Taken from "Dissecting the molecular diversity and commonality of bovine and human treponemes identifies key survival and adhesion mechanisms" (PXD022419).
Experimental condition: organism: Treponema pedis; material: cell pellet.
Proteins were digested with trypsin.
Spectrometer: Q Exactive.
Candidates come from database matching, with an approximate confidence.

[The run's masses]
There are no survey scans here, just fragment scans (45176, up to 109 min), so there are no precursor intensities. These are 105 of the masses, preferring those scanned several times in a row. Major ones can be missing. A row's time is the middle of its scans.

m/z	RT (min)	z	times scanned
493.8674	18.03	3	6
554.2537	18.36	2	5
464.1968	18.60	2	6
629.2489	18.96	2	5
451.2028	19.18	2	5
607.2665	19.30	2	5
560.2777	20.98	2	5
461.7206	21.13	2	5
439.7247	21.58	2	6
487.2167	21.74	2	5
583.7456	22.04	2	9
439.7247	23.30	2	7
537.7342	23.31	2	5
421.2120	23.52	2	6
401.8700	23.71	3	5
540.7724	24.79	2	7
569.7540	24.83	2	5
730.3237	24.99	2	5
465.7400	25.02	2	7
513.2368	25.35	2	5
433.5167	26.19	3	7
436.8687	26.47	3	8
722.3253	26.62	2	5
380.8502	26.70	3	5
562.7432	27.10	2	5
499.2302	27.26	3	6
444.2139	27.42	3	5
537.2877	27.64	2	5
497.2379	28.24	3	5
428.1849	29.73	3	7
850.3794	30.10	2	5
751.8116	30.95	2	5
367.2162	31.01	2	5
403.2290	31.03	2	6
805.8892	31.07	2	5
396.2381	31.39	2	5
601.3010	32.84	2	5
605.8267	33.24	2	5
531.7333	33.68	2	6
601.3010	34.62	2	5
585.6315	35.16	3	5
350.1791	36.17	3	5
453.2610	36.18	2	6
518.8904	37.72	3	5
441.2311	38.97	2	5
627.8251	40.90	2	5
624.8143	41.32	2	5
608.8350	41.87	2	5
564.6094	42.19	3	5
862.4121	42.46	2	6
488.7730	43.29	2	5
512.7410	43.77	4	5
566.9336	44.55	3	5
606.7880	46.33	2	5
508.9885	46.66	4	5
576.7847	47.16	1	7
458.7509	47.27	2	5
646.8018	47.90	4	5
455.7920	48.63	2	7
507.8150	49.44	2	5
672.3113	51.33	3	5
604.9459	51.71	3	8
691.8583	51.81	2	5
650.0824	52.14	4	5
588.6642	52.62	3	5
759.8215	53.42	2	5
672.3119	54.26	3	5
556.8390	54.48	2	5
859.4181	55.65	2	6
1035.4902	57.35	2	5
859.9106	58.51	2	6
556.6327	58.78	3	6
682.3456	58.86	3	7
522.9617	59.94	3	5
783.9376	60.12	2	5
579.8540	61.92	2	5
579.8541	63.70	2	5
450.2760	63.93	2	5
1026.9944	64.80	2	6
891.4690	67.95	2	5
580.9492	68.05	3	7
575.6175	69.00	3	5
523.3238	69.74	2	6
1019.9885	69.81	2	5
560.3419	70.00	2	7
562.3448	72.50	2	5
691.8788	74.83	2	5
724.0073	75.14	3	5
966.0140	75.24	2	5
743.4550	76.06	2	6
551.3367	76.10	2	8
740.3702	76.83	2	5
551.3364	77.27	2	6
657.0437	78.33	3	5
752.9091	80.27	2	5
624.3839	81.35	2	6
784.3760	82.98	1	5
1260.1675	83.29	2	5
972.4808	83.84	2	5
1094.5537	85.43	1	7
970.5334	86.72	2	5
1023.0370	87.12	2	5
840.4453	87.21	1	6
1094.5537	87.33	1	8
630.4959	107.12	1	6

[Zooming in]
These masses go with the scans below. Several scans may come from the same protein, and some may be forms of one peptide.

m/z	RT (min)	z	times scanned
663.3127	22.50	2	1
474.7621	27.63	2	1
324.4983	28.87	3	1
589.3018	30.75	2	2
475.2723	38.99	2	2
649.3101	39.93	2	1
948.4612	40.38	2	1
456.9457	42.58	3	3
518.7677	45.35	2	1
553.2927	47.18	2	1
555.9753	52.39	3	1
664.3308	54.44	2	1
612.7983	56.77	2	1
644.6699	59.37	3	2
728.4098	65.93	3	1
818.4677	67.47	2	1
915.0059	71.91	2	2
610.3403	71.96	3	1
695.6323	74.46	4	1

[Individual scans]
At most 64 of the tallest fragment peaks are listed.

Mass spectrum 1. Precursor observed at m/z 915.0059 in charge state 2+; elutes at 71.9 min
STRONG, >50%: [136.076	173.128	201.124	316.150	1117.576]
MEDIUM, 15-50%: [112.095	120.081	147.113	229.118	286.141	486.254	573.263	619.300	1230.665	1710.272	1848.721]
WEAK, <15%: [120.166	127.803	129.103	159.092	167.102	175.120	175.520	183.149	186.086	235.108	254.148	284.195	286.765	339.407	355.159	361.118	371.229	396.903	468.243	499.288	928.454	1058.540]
Putative peptide: SIDIGILTANIVNAATDK [probable, 90%]
Annotated peaks: 316.15 -> b3, 201.12 -> b2, 1117.58 -> y11, 173.13 -> a2, 1230.67 -> y12, 286.14 -> internal-DIG, 486.25 -> b5, 619.30 -> y6, 229.12 -> internal-ID, 147.11 -> y1, 468.24 -> b5-18, 284.20 -> internal-IGI, 129.10 -> y1-18, 186.09 -> internal-AN

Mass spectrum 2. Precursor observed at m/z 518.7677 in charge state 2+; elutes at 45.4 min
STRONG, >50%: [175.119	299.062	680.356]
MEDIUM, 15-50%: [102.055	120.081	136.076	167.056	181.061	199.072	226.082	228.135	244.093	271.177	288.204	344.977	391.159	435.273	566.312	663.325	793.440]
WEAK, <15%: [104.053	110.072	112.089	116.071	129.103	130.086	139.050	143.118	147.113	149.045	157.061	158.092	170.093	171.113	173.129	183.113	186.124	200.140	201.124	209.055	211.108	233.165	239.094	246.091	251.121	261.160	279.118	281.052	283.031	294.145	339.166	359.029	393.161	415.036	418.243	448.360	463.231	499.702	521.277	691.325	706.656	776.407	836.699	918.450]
Putative peptide: ENLNMFIR [possible, 50%]; alternatively ENINMFLR [possible, 50%]
The sequence fits with Ile and with Leu.
Annotated peaks (best match): 175.12 -> y1, 680.36 -> y5, 120.08 -> immonium F, 566.31 -> y4, 435.27 -> y3, 226.08 -> b2-18, 793.44 -> y6, 663.33 -> y5-17, 288.20 -> y2, 102.06 -> a1, 228.14 -> internal-NL, 244.09 -> b2, 271.18 -> y2-17, 246.09 -> internal-NM, 233.17 -> internal-FI-28, 158.09 -> y1-17, 200.14 -> internal-NL-28, 112.09 -> immonium R-17, 261.16 -> internal-FI, 339.17 -> b3-18, 776.41 -> y6-17, 418.24 -> y3-17, 393.16 -> internal-NMF, 251.12 -> internal-MF-28, 279.12 -> internal-MF, 104.05 -> immonium M

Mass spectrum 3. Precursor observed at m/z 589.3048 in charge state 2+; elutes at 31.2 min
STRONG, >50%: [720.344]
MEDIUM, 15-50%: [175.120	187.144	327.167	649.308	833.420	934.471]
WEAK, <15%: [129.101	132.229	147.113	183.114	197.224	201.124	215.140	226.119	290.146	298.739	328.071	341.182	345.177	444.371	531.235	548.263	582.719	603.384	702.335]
Putative peptide: GSVTIATNMAGR [confident, 99%]
Annotated peaks: 720.34 -> y7, 934.47 -> y9, 833.42 -> y8, 327.17 -> b4-18, 649.31 -> y6, 175.12 -> y1, 187.14 -> internal-TI-28, 226.12 -> b3-18, 548.26 -> y5, 345.18 -> b4, 215.14 -> internal-TI, 183.11 -> internal-VT-18, 702.34 -> y7-18, 531.24 -> y5-17, 201.12 -> internal-VT

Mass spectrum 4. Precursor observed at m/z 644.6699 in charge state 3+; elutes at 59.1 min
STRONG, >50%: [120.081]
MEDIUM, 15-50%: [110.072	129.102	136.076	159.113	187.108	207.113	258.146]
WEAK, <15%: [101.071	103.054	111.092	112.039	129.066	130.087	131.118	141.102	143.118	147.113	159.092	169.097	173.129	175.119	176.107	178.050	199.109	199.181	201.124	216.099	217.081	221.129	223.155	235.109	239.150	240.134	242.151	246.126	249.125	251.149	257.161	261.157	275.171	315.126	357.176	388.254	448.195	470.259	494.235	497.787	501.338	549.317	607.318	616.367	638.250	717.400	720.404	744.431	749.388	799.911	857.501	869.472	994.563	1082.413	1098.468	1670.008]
Putative peptide: VSFTDSGMLHIQDILQK [confident, 99%]
Annotated peaks: 120.08 -> immonium F, 129.10 -> y1-18, 207.11 -> internal-SF-28, 159.11 -> a2, 110.07 -> immonium H, 258.15 -> y2-17, 187.11 -> b2, 257.16 -> y2-18, 147.11 -> y1, 130.09 -> y1-17, 857.50 -> y7, 235.11 -> internal-SF, 994.56 -> y8, 275.17 -> y2, 169.10 -> b2-18, 251.15 -> internal-LH, 242.15 -> internal-IQ, 101.07 -> immonium Q, 249.13 -> internal-FT, 221.13 -> internal-FT-28, 388.25 -> y3, 799.91 -> y14(2+), 501.34 -> y4, 357.18 -> internal-IQD, 494.24 -> internal-HIQD, 744.43 -> y6, 749.39 -> y13(2+), 223.16 -> internal-LH-28, 217.08 -> internal-TD, 497.79 -> y8(2+), 470.26 -> internal-IQDI, 616.37 -> y5

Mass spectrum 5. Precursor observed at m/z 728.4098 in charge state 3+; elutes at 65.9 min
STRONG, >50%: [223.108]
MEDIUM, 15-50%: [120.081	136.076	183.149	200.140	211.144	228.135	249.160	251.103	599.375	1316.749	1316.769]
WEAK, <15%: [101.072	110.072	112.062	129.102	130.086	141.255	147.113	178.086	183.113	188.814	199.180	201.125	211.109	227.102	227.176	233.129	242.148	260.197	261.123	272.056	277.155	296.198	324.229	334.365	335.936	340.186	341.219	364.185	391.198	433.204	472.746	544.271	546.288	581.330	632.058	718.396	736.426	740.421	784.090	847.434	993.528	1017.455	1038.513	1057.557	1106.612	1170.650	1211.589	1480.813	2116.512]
Putative peptide: SYLNIIYPILQEHPEIIK [confident, 99%]
Annotated peaks: 223.11 -> a2, 136.08 -> immonium Y, 228.14 -> internal-LN, 251.10 -> b2, 200.14 -> internal-LN-28, 1316.75 -> y11, 599.38 -> y5, 249.16 -> internal-YL-28, 183.15 -> internal-PI-28, 211.14 -> internal-PI, 1106.61 -> y9, 341.22 -> internal-LNI, 147.11 -> y1, 129.10 -> y1-18, 110.07 -> immonium H, 277.16 -> internal-YL, 233.13 -> internal-YP-28, 340.19 -> internal-PEI, 199.18 -> internal-II-28, 261.12 -> internal-YP, 581.33 -> internal-PILQE, 260.20 -> y2, 227.10 -> internal-PE, 993.53 -> y8, 391.20 -> internal-YLN, 736.43 -> y6, 740.42 -> y12(2+), 227.18 -> internal-II, 364.19 -> b3, 130.09 -> y1-17, 324.23 -> internal-PIL, 101.07 -> immonium Q, 242.15 -> internal-LQ

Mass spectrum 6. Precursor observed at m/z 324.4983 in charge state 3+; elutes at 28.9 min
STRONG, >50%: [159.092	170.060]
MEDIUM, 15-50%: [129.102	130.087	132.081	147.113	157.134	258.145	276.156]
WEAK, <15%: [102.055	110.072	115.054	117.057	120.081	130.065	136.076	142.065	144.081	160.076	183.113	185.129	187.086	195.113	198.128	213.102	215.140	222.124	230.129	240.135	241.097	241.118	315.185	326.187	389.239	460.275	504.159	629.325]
Putative peptide: unknown

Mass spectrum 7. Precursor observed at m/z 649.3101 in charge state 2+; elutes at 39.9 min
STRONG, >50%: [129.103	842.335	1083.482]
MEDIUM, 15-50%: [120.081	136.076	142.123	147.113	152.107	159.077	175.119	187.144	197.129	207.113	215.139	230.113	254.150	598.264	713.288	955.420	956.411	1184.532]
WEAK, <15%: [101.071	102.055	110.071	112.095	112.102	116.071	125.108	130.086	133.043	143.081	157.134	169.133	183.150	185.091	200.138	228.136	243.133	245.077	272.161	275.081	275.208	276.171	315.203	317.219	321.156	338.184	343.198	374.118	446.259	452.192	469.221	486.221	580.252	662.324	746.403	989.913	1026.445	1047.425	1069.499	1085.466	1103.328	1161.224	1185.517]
Putative peptide: LTGALEDEMYR [confident, 99%]
Annotated peaks: 1083.48 -> y9, 842.34 -> y6, 598.26 -> y4, 955.42 -> y7, 713.29 -> y5, 187.14 -> a2, 254.15 -> b3-18, 215.14 -> b2, 175.12 -> y1, 1184.53 -> y10, 230.11 -> internal-TGA, 159.08 -> internal-TG, 136.08 -> immonium Y, 197.13 -> b2-18, 469.22 -> y3, 321.16 -> y2-17, 1026.45 -> y8, 243.13 -> internal-LE, 343.20 -> b4, 374.12 -> internal-EDE, 272.16 -> b3, 245.08 -> internal-ED, 315.20 -> a4, 580.25 -> y4-18, 338.18 -> y2, 102.06 -> immonium E, 452.19 -> y3-17

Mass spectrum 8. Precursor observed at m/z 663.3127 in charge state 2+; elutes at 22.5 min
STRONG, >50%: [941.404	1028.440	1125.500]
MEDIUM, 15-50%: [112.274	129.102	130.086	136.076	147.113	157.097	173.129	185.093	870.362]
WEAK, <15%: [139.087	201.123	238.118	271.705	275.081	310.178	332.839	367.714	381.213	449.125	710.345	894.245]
Putative peptide: LSPSAC(cam)NSQAYK [confident, 99%]
Annotated peaks: 1125.50 -> y10, 1028.44 -> y9, 941.40 -> y8, 129.10 -> y1-18, 157.10 -> internal-SP-28, 147.11 -> y1, 130.09 -> y1-17, 136.08 -> immonium Y, 173.13 -> a2, 185.09 -> internal-SP, 710.35 -> y6, 381.21 -> y3, 310.18 -> y2, 275.08 -> internal-C(cam)N, 201.12 -> b2

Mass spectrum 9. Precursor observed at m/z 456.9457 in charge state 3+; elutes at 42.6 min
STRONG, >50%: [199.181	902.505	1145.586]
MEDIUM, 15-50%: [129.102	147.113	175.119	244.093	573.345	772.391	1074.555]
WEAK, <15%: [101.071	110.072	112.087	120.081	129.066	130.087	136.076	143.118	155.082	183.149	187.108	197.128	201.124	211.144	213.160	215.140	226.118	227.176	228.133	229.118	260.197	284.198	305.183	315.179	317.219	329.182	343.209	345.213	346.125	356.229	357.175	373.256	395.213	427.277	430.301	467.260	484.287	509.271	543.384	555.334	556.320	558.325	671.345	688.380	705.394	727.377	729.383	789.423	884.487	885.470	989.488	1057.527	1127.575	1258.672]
Putative peptide: KNIQAGDVLIGLK [probable, 90%]
Annotated peaks: 129.10 -> y1-18, 147.11 -> y1, 317.22 -> y3, 430.30 -> y4, 130.09 -> y1-17, 543.38 -> y5, 101.07 -> immonium Q, 727.38 -> b7, 260.20 -> y2, 356.23 -> b3, 226.12 -> b2-17, 484.29 -> b4, 467.26 -> b4-17
Another precursor seems to contribute: LIAGDLTDELRR, 3+, precursor 457.93. Ions: 175.12 -> y1, 227.18 -> b2, 573.35 -> y4, 789.42 -> y6, 902.51 -> y7, 1074.56 -> y9, 1145.59 -> y10, 1258.67 -> y11

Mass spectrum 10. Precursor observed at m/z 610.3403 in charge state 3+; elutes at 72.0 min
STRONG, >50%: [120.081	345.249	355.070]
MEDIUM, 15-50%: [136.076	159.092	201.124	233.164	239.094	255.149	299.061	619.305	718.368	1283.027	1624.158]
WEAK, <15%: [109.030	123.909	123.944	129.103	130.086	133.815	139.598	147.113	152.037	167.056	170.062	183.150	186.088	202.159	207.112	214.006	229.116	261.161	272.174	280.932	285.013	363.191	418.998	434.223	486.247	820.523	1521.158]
The same neutral mass as scan 1, at another charge and at about the same time. Recurring here: scan 1's b2, b5, y1 and y6.
Putative peptide: SIDIGILTANIVNAATDK [probable, 90%]
Annotated peaks: 718.37 -> y7, 201.12 -> b2, 619.31 -> y6, 129.10 -> y1-18, 363.19 -> y3, 147.11 -> y1, 434.22 -> y4, 486.25 -> b5, 130.09 -> y1-17

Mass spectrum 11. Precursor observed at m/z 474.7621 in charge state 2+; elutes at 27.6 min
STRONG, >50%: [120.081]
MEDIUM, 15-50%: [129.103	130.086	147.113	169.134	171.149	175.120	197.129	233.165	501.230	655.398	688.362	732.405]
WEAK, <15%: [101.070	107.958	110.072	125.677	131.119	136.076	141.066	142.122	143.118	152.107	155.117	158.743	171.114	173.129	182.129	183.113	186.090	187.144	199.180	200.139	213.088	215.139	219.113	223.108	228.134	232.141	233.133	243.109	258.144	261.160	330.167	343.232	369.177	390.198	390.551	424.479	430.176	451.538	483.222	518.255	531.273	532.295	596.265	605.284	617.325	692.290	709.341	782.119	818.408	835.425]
Putative peptide: IFAVQNEK [probable, 95%]
Annotated peaks: 120.08 -> immonium F, 233.17 -> a2, 147.11 -> y1, 129.10 -> y1-18, 688.36 -> y6, 130.09 -> y1-17, 501.23 -> y4-17, 390.20 -> y3, 835.43 -> y7, 101.07 -> immonium Q, 617.33 -> y5, 219.11 -> internal-FA, 818.41 -> y7-17, 200.14 -> internal-VQ-28, 258.14 -> y2-18, 518.26 -> y4, 228.13 -> internal-VQ, 261.16 -> b2, 243.11 -> internal-QN, 143.12 -> internal-AV-28, 171.11 -> internal-AV

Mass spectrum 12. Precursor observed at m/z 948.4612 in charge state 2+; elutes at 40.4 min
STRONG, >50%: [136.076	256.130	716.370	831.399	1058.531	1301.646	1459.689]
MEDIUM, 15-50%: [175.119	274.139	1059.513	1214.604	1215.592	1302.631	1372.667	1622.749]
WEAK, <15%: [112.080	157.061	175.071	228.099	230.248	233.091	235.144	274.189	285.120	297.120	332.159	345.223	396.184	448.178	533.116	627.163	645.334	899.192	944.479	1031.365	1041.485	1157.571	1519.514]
Putative peptide: SSVYSASGVNIDAGNEAVR [confident, 99%]
Annotated peaks: 716.37 -> y7, 256.13 -> b3-18, 1459.69 -> y15, 1301.65 -> y13, 1058.53 -> y10, 831.40 -> y8, 136.08 -> immonium Y, 1214.60 -> y12, 274.14 -> b3, 175.12 -> y1, 1622.75 -> b17, 1372.67 -> y14, 345.22 -> y3, 1157.57 -> y11, 645.33 -> y6, 1041.49 -> y10-17, 175.07 -> b2, 944.48 -> y9, 274.19 -> y2, 157.06 -> b2-18

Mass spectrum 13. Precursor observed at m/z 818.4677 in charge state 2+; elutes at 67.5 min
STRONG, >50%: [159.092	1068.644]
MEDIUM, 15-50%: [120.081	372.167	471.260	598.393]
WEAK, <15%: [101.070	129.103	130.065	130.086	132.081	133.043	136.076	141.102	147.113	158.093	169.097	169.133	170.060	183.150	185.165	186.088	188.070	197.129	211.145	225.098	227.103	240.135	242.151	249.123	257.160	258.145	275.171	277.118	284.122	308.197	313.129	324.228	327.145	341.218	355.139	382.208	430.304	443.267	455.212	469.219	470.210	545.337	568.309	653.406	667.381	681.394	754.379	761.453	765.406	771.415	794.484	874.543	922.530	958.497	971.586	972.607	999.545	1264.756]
Putative peptide: NAWPVPPLYPLIQK [confident, 99%]
Annotated peaks: 159.09 -> immonium W, 1068.64 -> y9, 372.17 -> b3, 598.39 -> y5, 471.26 -> internal-PPLY, 186.09 -> b2, 211.15 -> internal-PL, 681.39 -> internal-PPLYPL, 971.59 -> y8, 158.09 -> a2, 1264.76 -> y11, 761.45 -> y6, 469.22 -> b4, 169.13 -> internal-PV-28, 308.20 -> internal-PPL, 147.11 -> y1, 129.10 -> y1-18, 183.15 -> internal-PL-28, 275.17 -> y2, 355.14 -> b3-17, 242.15 -> internal-IQ, 258.15 -> y2-17, 667.38 -> internal-PVPPLY, 130.09 -> y1-17, 257.16 -> y2-18, 197.13 -> internal-PV, 101.07 -> immonium Q, 324.23 -> internal-PLI, 136.08 -> immonium Y, 874.54 -> y7, 568.31 -> internal-PPLYP

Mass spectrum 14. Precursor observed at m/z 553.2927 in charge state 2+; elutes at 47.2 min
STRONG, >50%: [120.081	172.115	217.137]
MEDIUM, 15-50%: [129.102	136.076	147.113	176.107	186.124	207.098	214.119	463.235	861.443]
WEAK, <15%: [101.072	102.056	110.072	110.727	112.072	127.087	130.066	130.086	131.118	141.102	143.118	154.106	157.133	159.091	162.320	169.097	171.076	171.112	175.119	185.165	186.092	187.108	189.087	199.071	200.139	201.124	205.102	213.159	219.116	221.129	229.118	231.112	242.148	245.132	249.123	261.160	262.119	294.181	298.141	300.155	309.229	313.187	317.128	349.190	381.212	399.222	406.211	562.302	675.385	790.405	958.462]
Putative peptide: MIADIVGGMAK [confident, 99%]
Annotated peaks: 217.14 -> a2, 861.44 -> y9, 463.24 -> y5, 129.10 -> y1-18, 214.12 -> internal-VGG, 147.11 -> y1, 245.13 -> b2, 562.30 -> y6, 300.16 -> internal-IAD, 130.09 -> y1-17, 675.39 -> y7, 406.21 -> y4, 790.41 -> y8, 349.19 -> y3, 201.12 -> y2-17, 200.14 -> y2-18, 399.22 -> internal-ADIV, 317.13 -> internal-GGMA

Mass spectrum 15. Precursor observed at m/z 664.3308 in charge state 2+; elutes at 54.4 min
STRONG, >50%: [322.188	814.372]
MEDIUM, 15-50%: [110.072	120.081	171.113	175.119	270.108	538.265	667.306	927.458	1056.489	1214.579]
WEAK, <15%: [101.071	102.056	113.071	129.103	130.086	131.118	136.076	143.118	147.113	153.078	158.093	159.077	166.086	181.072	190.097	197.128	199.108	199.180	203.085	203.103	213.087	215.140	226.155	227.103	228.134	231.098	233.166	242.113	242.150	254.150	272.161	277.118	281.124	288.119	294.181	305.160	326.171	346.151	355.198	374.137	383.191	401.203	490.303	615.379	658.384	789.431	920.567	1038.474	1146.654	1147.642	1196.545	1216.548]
Putative peptide: IGTELFETDFR [confident, 99%]
Annotated peaks: 322.19 -> y2, 814.37 -> y6, 927.46 -> y7, 120.08 -> immonium F, 1214.58 -> y10, 667.31 -> y5, 175.12 -> y1, 270.11 -> internal-GTE-18, 538.27 -> y4, 171.11 -> b2, 231.10 -> internal-TE, 159.08 -> internal-GT, 383.19 -> b4-18, 288.12 -> internal-GTE, 102.06 -> immonium E, 158.09 -> y1-17, 203.10 -> internal-TE-28, 272.16 -> b3, 254.15 -> b3-18, 305.16 -> y2-17, 277.12 -> internal-FE, 401.20 -> b4, 213.09 -> internal-TE-18, 143.12 -> a2

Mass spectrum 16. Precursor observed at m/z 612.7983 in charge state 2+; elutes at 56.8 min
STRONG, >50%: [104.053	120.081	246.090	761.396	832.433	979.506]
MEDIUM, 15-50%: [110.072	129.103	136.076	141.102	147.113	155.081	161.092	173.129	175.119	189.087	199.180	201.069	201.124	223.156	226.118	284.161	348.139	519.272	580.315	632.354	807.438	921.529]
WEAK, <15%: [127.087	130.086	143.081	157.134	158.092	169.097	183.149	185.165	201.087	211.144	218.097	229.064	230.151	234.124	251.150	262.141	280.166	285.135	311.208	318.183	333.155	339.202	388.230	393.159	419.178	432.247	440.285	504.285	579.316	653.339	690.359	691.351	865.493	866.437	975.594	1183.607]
Putative peptide: MNFAELMNVR [confident, 99%]
Annotated peaks: 120.08 -> immonium F, 832.43 -> y7, 246.09 -> b2, 979.51 -> y8, 761.40 -> y6, 104.05 -> immonium M, 632.35 -> y5, 175.12 -> y1, 519.27 -> y4, 229.06 -> b2-17, 333.16 -> internal-NFA, 158.09 -> y1-17, 393.16 -> b3, 201.09 -> internal-AE, 218.10 -> a2, 388.23 -> y3

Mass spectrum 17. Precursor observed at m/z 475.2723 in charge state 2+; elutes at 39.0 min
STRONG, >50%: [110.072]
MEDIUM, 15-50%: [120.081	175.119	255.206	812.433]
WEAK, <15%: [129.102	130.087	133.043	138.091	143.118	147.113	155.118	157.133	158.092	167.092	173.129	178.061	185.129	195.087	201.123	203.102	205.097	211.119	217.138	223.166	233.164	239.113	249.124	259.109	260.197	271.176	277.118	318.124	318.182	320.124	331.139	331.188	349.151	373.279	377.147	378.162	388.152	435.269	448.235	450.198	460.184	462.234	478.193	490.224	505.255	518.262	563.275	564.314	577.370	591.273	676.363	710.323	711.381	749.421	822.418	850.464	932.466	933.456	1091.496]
Putative peptide: VTGDGFIIK [confident, 99%]
Annotated peaks: 120.08 -> immonium F, 173.13 -> a2, 850.46 -> y8, 260.20 -> y2, 129.10 -> y1-18, 147.11 -> y1, 749.42 -> y7, 577.37 -> y5, 130.09 -> y1-17, 201.12 -> b2, 373.28 -> y3

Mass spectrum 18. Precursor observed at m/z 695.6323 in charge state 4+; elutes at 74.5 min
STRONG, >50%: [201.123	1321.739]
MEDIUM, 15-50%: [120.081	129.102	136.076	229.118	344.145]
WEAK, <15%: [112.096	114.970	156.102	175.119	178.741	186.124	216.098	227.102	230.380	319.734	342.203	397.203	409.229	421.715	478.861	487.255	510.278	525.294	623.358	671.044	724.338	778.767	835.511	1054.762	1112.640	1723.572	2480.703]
Putative peptide: DIDLNTVYPELGKPLFEVLLTPHR [probable, 90%]
Annotated peaks: 201.12 -> a2, 1321.74 -> y11, 229.12 -> b2, 136.08 -> immonium Y, 120.08 -> immonium F, 344.15 -> b3, 227.10 -> internal-PE, 409.23 -> y3, 623.36 -> y5, 175.12 -> y1, 510.28 -> y4, 342.20 -> internal-IDL, 835.51 -> y7, 487.26 -> internal-PLFE, 216.10 -> internal-NT, 186.12 -> internal-GK

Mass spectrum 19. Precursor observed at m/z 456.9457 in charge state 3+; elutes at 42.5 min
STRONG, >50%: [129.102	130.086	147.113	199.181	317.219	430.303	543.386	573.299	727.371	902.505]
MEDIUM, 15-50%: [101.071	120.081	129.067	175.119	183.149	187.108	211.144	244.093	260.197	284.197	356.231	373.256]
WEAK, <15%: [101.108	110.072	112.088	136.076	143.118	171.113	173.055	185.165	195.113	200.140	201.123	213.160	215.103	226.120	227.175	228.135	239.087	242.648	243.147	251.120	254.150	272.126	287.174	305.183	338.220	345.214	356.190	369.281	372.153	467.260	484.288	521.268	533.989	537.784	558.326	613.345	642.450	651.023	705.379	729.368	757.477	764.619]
Same precursor as scan 9 and at about the same time. The peaks in common include scan 9's b3, b4, b7, y1, y2, y3, y4 and y5.
Putative peptide: KNIQAGDVLIGLK [confident, 99%]
Annotated peaks: 317.22 -> y3, 129.10 -> y1-18, 147.11 -> y1, 430.30 -> y4, 543.39 -> y5, 727.37 -> b7, 130.09 -> y1-17, 284.20 -> internal-LIG, 244.09 -> internal-AGD, 260.20 -> y2, 101.07 -> immonium Q, 356.23 -> b3, 642.45 -> y6, 484.29 -> b4, 757.48 -> y7, 372.15 -> internal-QAGD, 338.22 -> b3-18, 243.15 -> b2, 226.12 -> b2-17, 242.65 -> b4(2+), 272.13 -> internal-GDV, 467.26 -> b4-17, 356.19 -> internal-NIQ, 101.11 -> a1

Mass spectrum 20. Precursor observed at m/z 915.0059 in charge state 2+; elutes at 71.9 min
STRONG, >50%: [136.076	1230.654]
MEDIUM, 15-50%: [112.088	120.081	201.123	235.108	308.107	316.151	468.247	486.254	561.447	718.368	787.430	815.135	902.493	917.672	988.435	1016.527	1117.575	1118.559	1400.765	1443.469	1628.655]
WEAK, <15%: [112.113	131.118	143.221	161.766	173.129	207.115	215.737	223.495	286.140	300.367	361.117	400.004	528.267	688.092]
The same precursor as scan 1 and at about the same time. The peaks in common include scan 1's b2, b3, b5, y11 and y12.
Putative peptide: SIDIGILTANIVNAATDK [probable, 90%]
Annotated peaks: 1230.65 -> y12, 316.15 -> b3, 1117.58 -> y11, 201.12 -> b2, 1400.77 -> y14, 1016.53 -> y10, 718.37 -> y7, 468.25 -> b5-18, 486.25 -> b5, 173.13 -> a2, 286.14 -> internal-DIG

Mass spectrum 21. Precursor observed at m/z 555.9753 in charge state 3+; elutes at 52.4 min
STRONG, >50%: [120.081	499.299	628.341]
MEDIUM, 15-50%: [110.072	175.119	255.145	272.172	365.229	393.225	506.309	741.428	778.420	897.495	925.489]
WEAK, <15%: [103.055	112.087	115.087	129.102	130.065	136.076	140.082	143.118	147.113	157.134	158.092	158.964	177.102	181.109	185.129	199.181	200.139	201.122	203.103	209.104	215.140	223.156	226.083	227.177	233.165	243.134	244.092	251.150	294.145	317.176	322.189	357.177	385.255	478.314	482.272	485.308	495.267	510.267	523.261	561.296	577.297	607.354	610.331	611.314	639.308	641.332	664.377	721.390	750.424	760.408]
Putative peptide: ALAHITGGGFLENIPR [confident, 99%]
Annotated peaks: 120.08 -> immonium F, 628.34 -> y5, 499.30 -> y4, 272.17 -> y2, 778.42 -> b9, 255.15 -> y2-17, 393.23 -> b4, 741.43 -> y6, 925.49 -> b10, 506.31 -> b5, 897.50 -> a10, 175.12 -> y1, 110.07 -> immonium H, 365.23 -> a4, 610.33 -> y5-18, 611.31 -> y5-17, 215.14 -> internal-IT, 385.26 -> y3, 478.31 -> a5, 244.09 -> internal-EN, 322.19 -> internal-LAH, 209.10 -> internal-AH, 607.35 -> b6, 243.13 -> internal-LE, 482.27 -> y4-17, 157.13 -> a2, 251.15 -> internal-HI, 357.18 -> internal-LEN, 226.08 -> internal-EN-18, 223.16 -> internal-HI-28, 158.09 -> y1-17, 181.11 -> internal-AH-28, 750.42 -> a9, 664.38 -> b7, 641.33 -> b13(2+), 185.13 -> b2, 112.09 -> immonium R-17, 760.41 -> b9-18

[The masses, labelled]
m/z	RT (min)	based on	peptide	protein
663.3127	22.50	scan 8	LSPSAC(cam)NSQAYK	Nitroreductase (S5ZL35)
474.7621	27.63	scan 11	IFAVQNEK	Nitroreductase (S5ZL35)
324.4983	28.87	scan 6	no label	-
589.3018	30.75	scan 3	GSVTIATNMAGR	secA
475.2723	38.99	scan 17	VTGDGFIIK	purM
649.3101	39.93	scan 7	LTGALEDEMYR	purM
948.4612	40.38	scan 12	SSVYSASGVNIDAGNEAVR	purM
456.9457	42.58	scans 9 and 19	KNIQAGDVLIGLK	purM
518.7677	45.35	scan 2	ENLNMFIR (I or L uncertain)	secA
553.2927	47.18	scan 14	MIADIVGGMAK	purM
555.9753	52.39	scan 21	ALAHITGGGFLENIPR	purM
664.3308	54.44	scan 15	IGTELFETDFR	Nitroreductase (S5ZL35)
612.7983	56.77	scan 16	MNFAELMNVR	Nitroreductase (S5ZL35)
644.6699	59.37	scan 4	VSFTDSGMLHIQDILQK	secA
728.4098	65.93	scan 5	SYLNIIYPILQEHPEIIK	purM
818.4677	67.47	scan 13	NAWPVPPLYPLIQK	purM
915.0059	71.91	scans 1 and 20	SIDIGILTANIVNAATDK	Nitroreductase (S5ZL35)
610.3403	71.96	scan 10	SIDIGILTANIVNAATDK	Nitroreductase (S5ZL35)
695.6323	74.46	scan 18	DIDLNTVYPELGKPLFEVLLTPHR	purM

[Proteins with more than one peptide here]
- Scans 1, 8, 10, 11, 15, 16 and 20: 5 peptides of Nitroreductase (TPE_0786, S5ZL35, Treponema pedis). These scans cover residues 1-10, 36-55 and 91-119 of its 174 residues.
- Scans 2, 3 and 4: 3 peptides of Protein translocase subunit SecA (secA, A0AA87NRB2, Treponema medium). These scans cover residues 281-297, 505-516 and 769-776 of its 915 residues.
- Scans 5, 7, 9, 12, 13, 14, 17, 18, 19 and 21: 9 peptides of Phosphoribosylformylglycinamidine cyclo-ligase (purM, S5ZPE2, Treponema pedis). These scans cover residues 8-26, 122-132, 177-189, 207-273 and 277-301 of its 350 residues.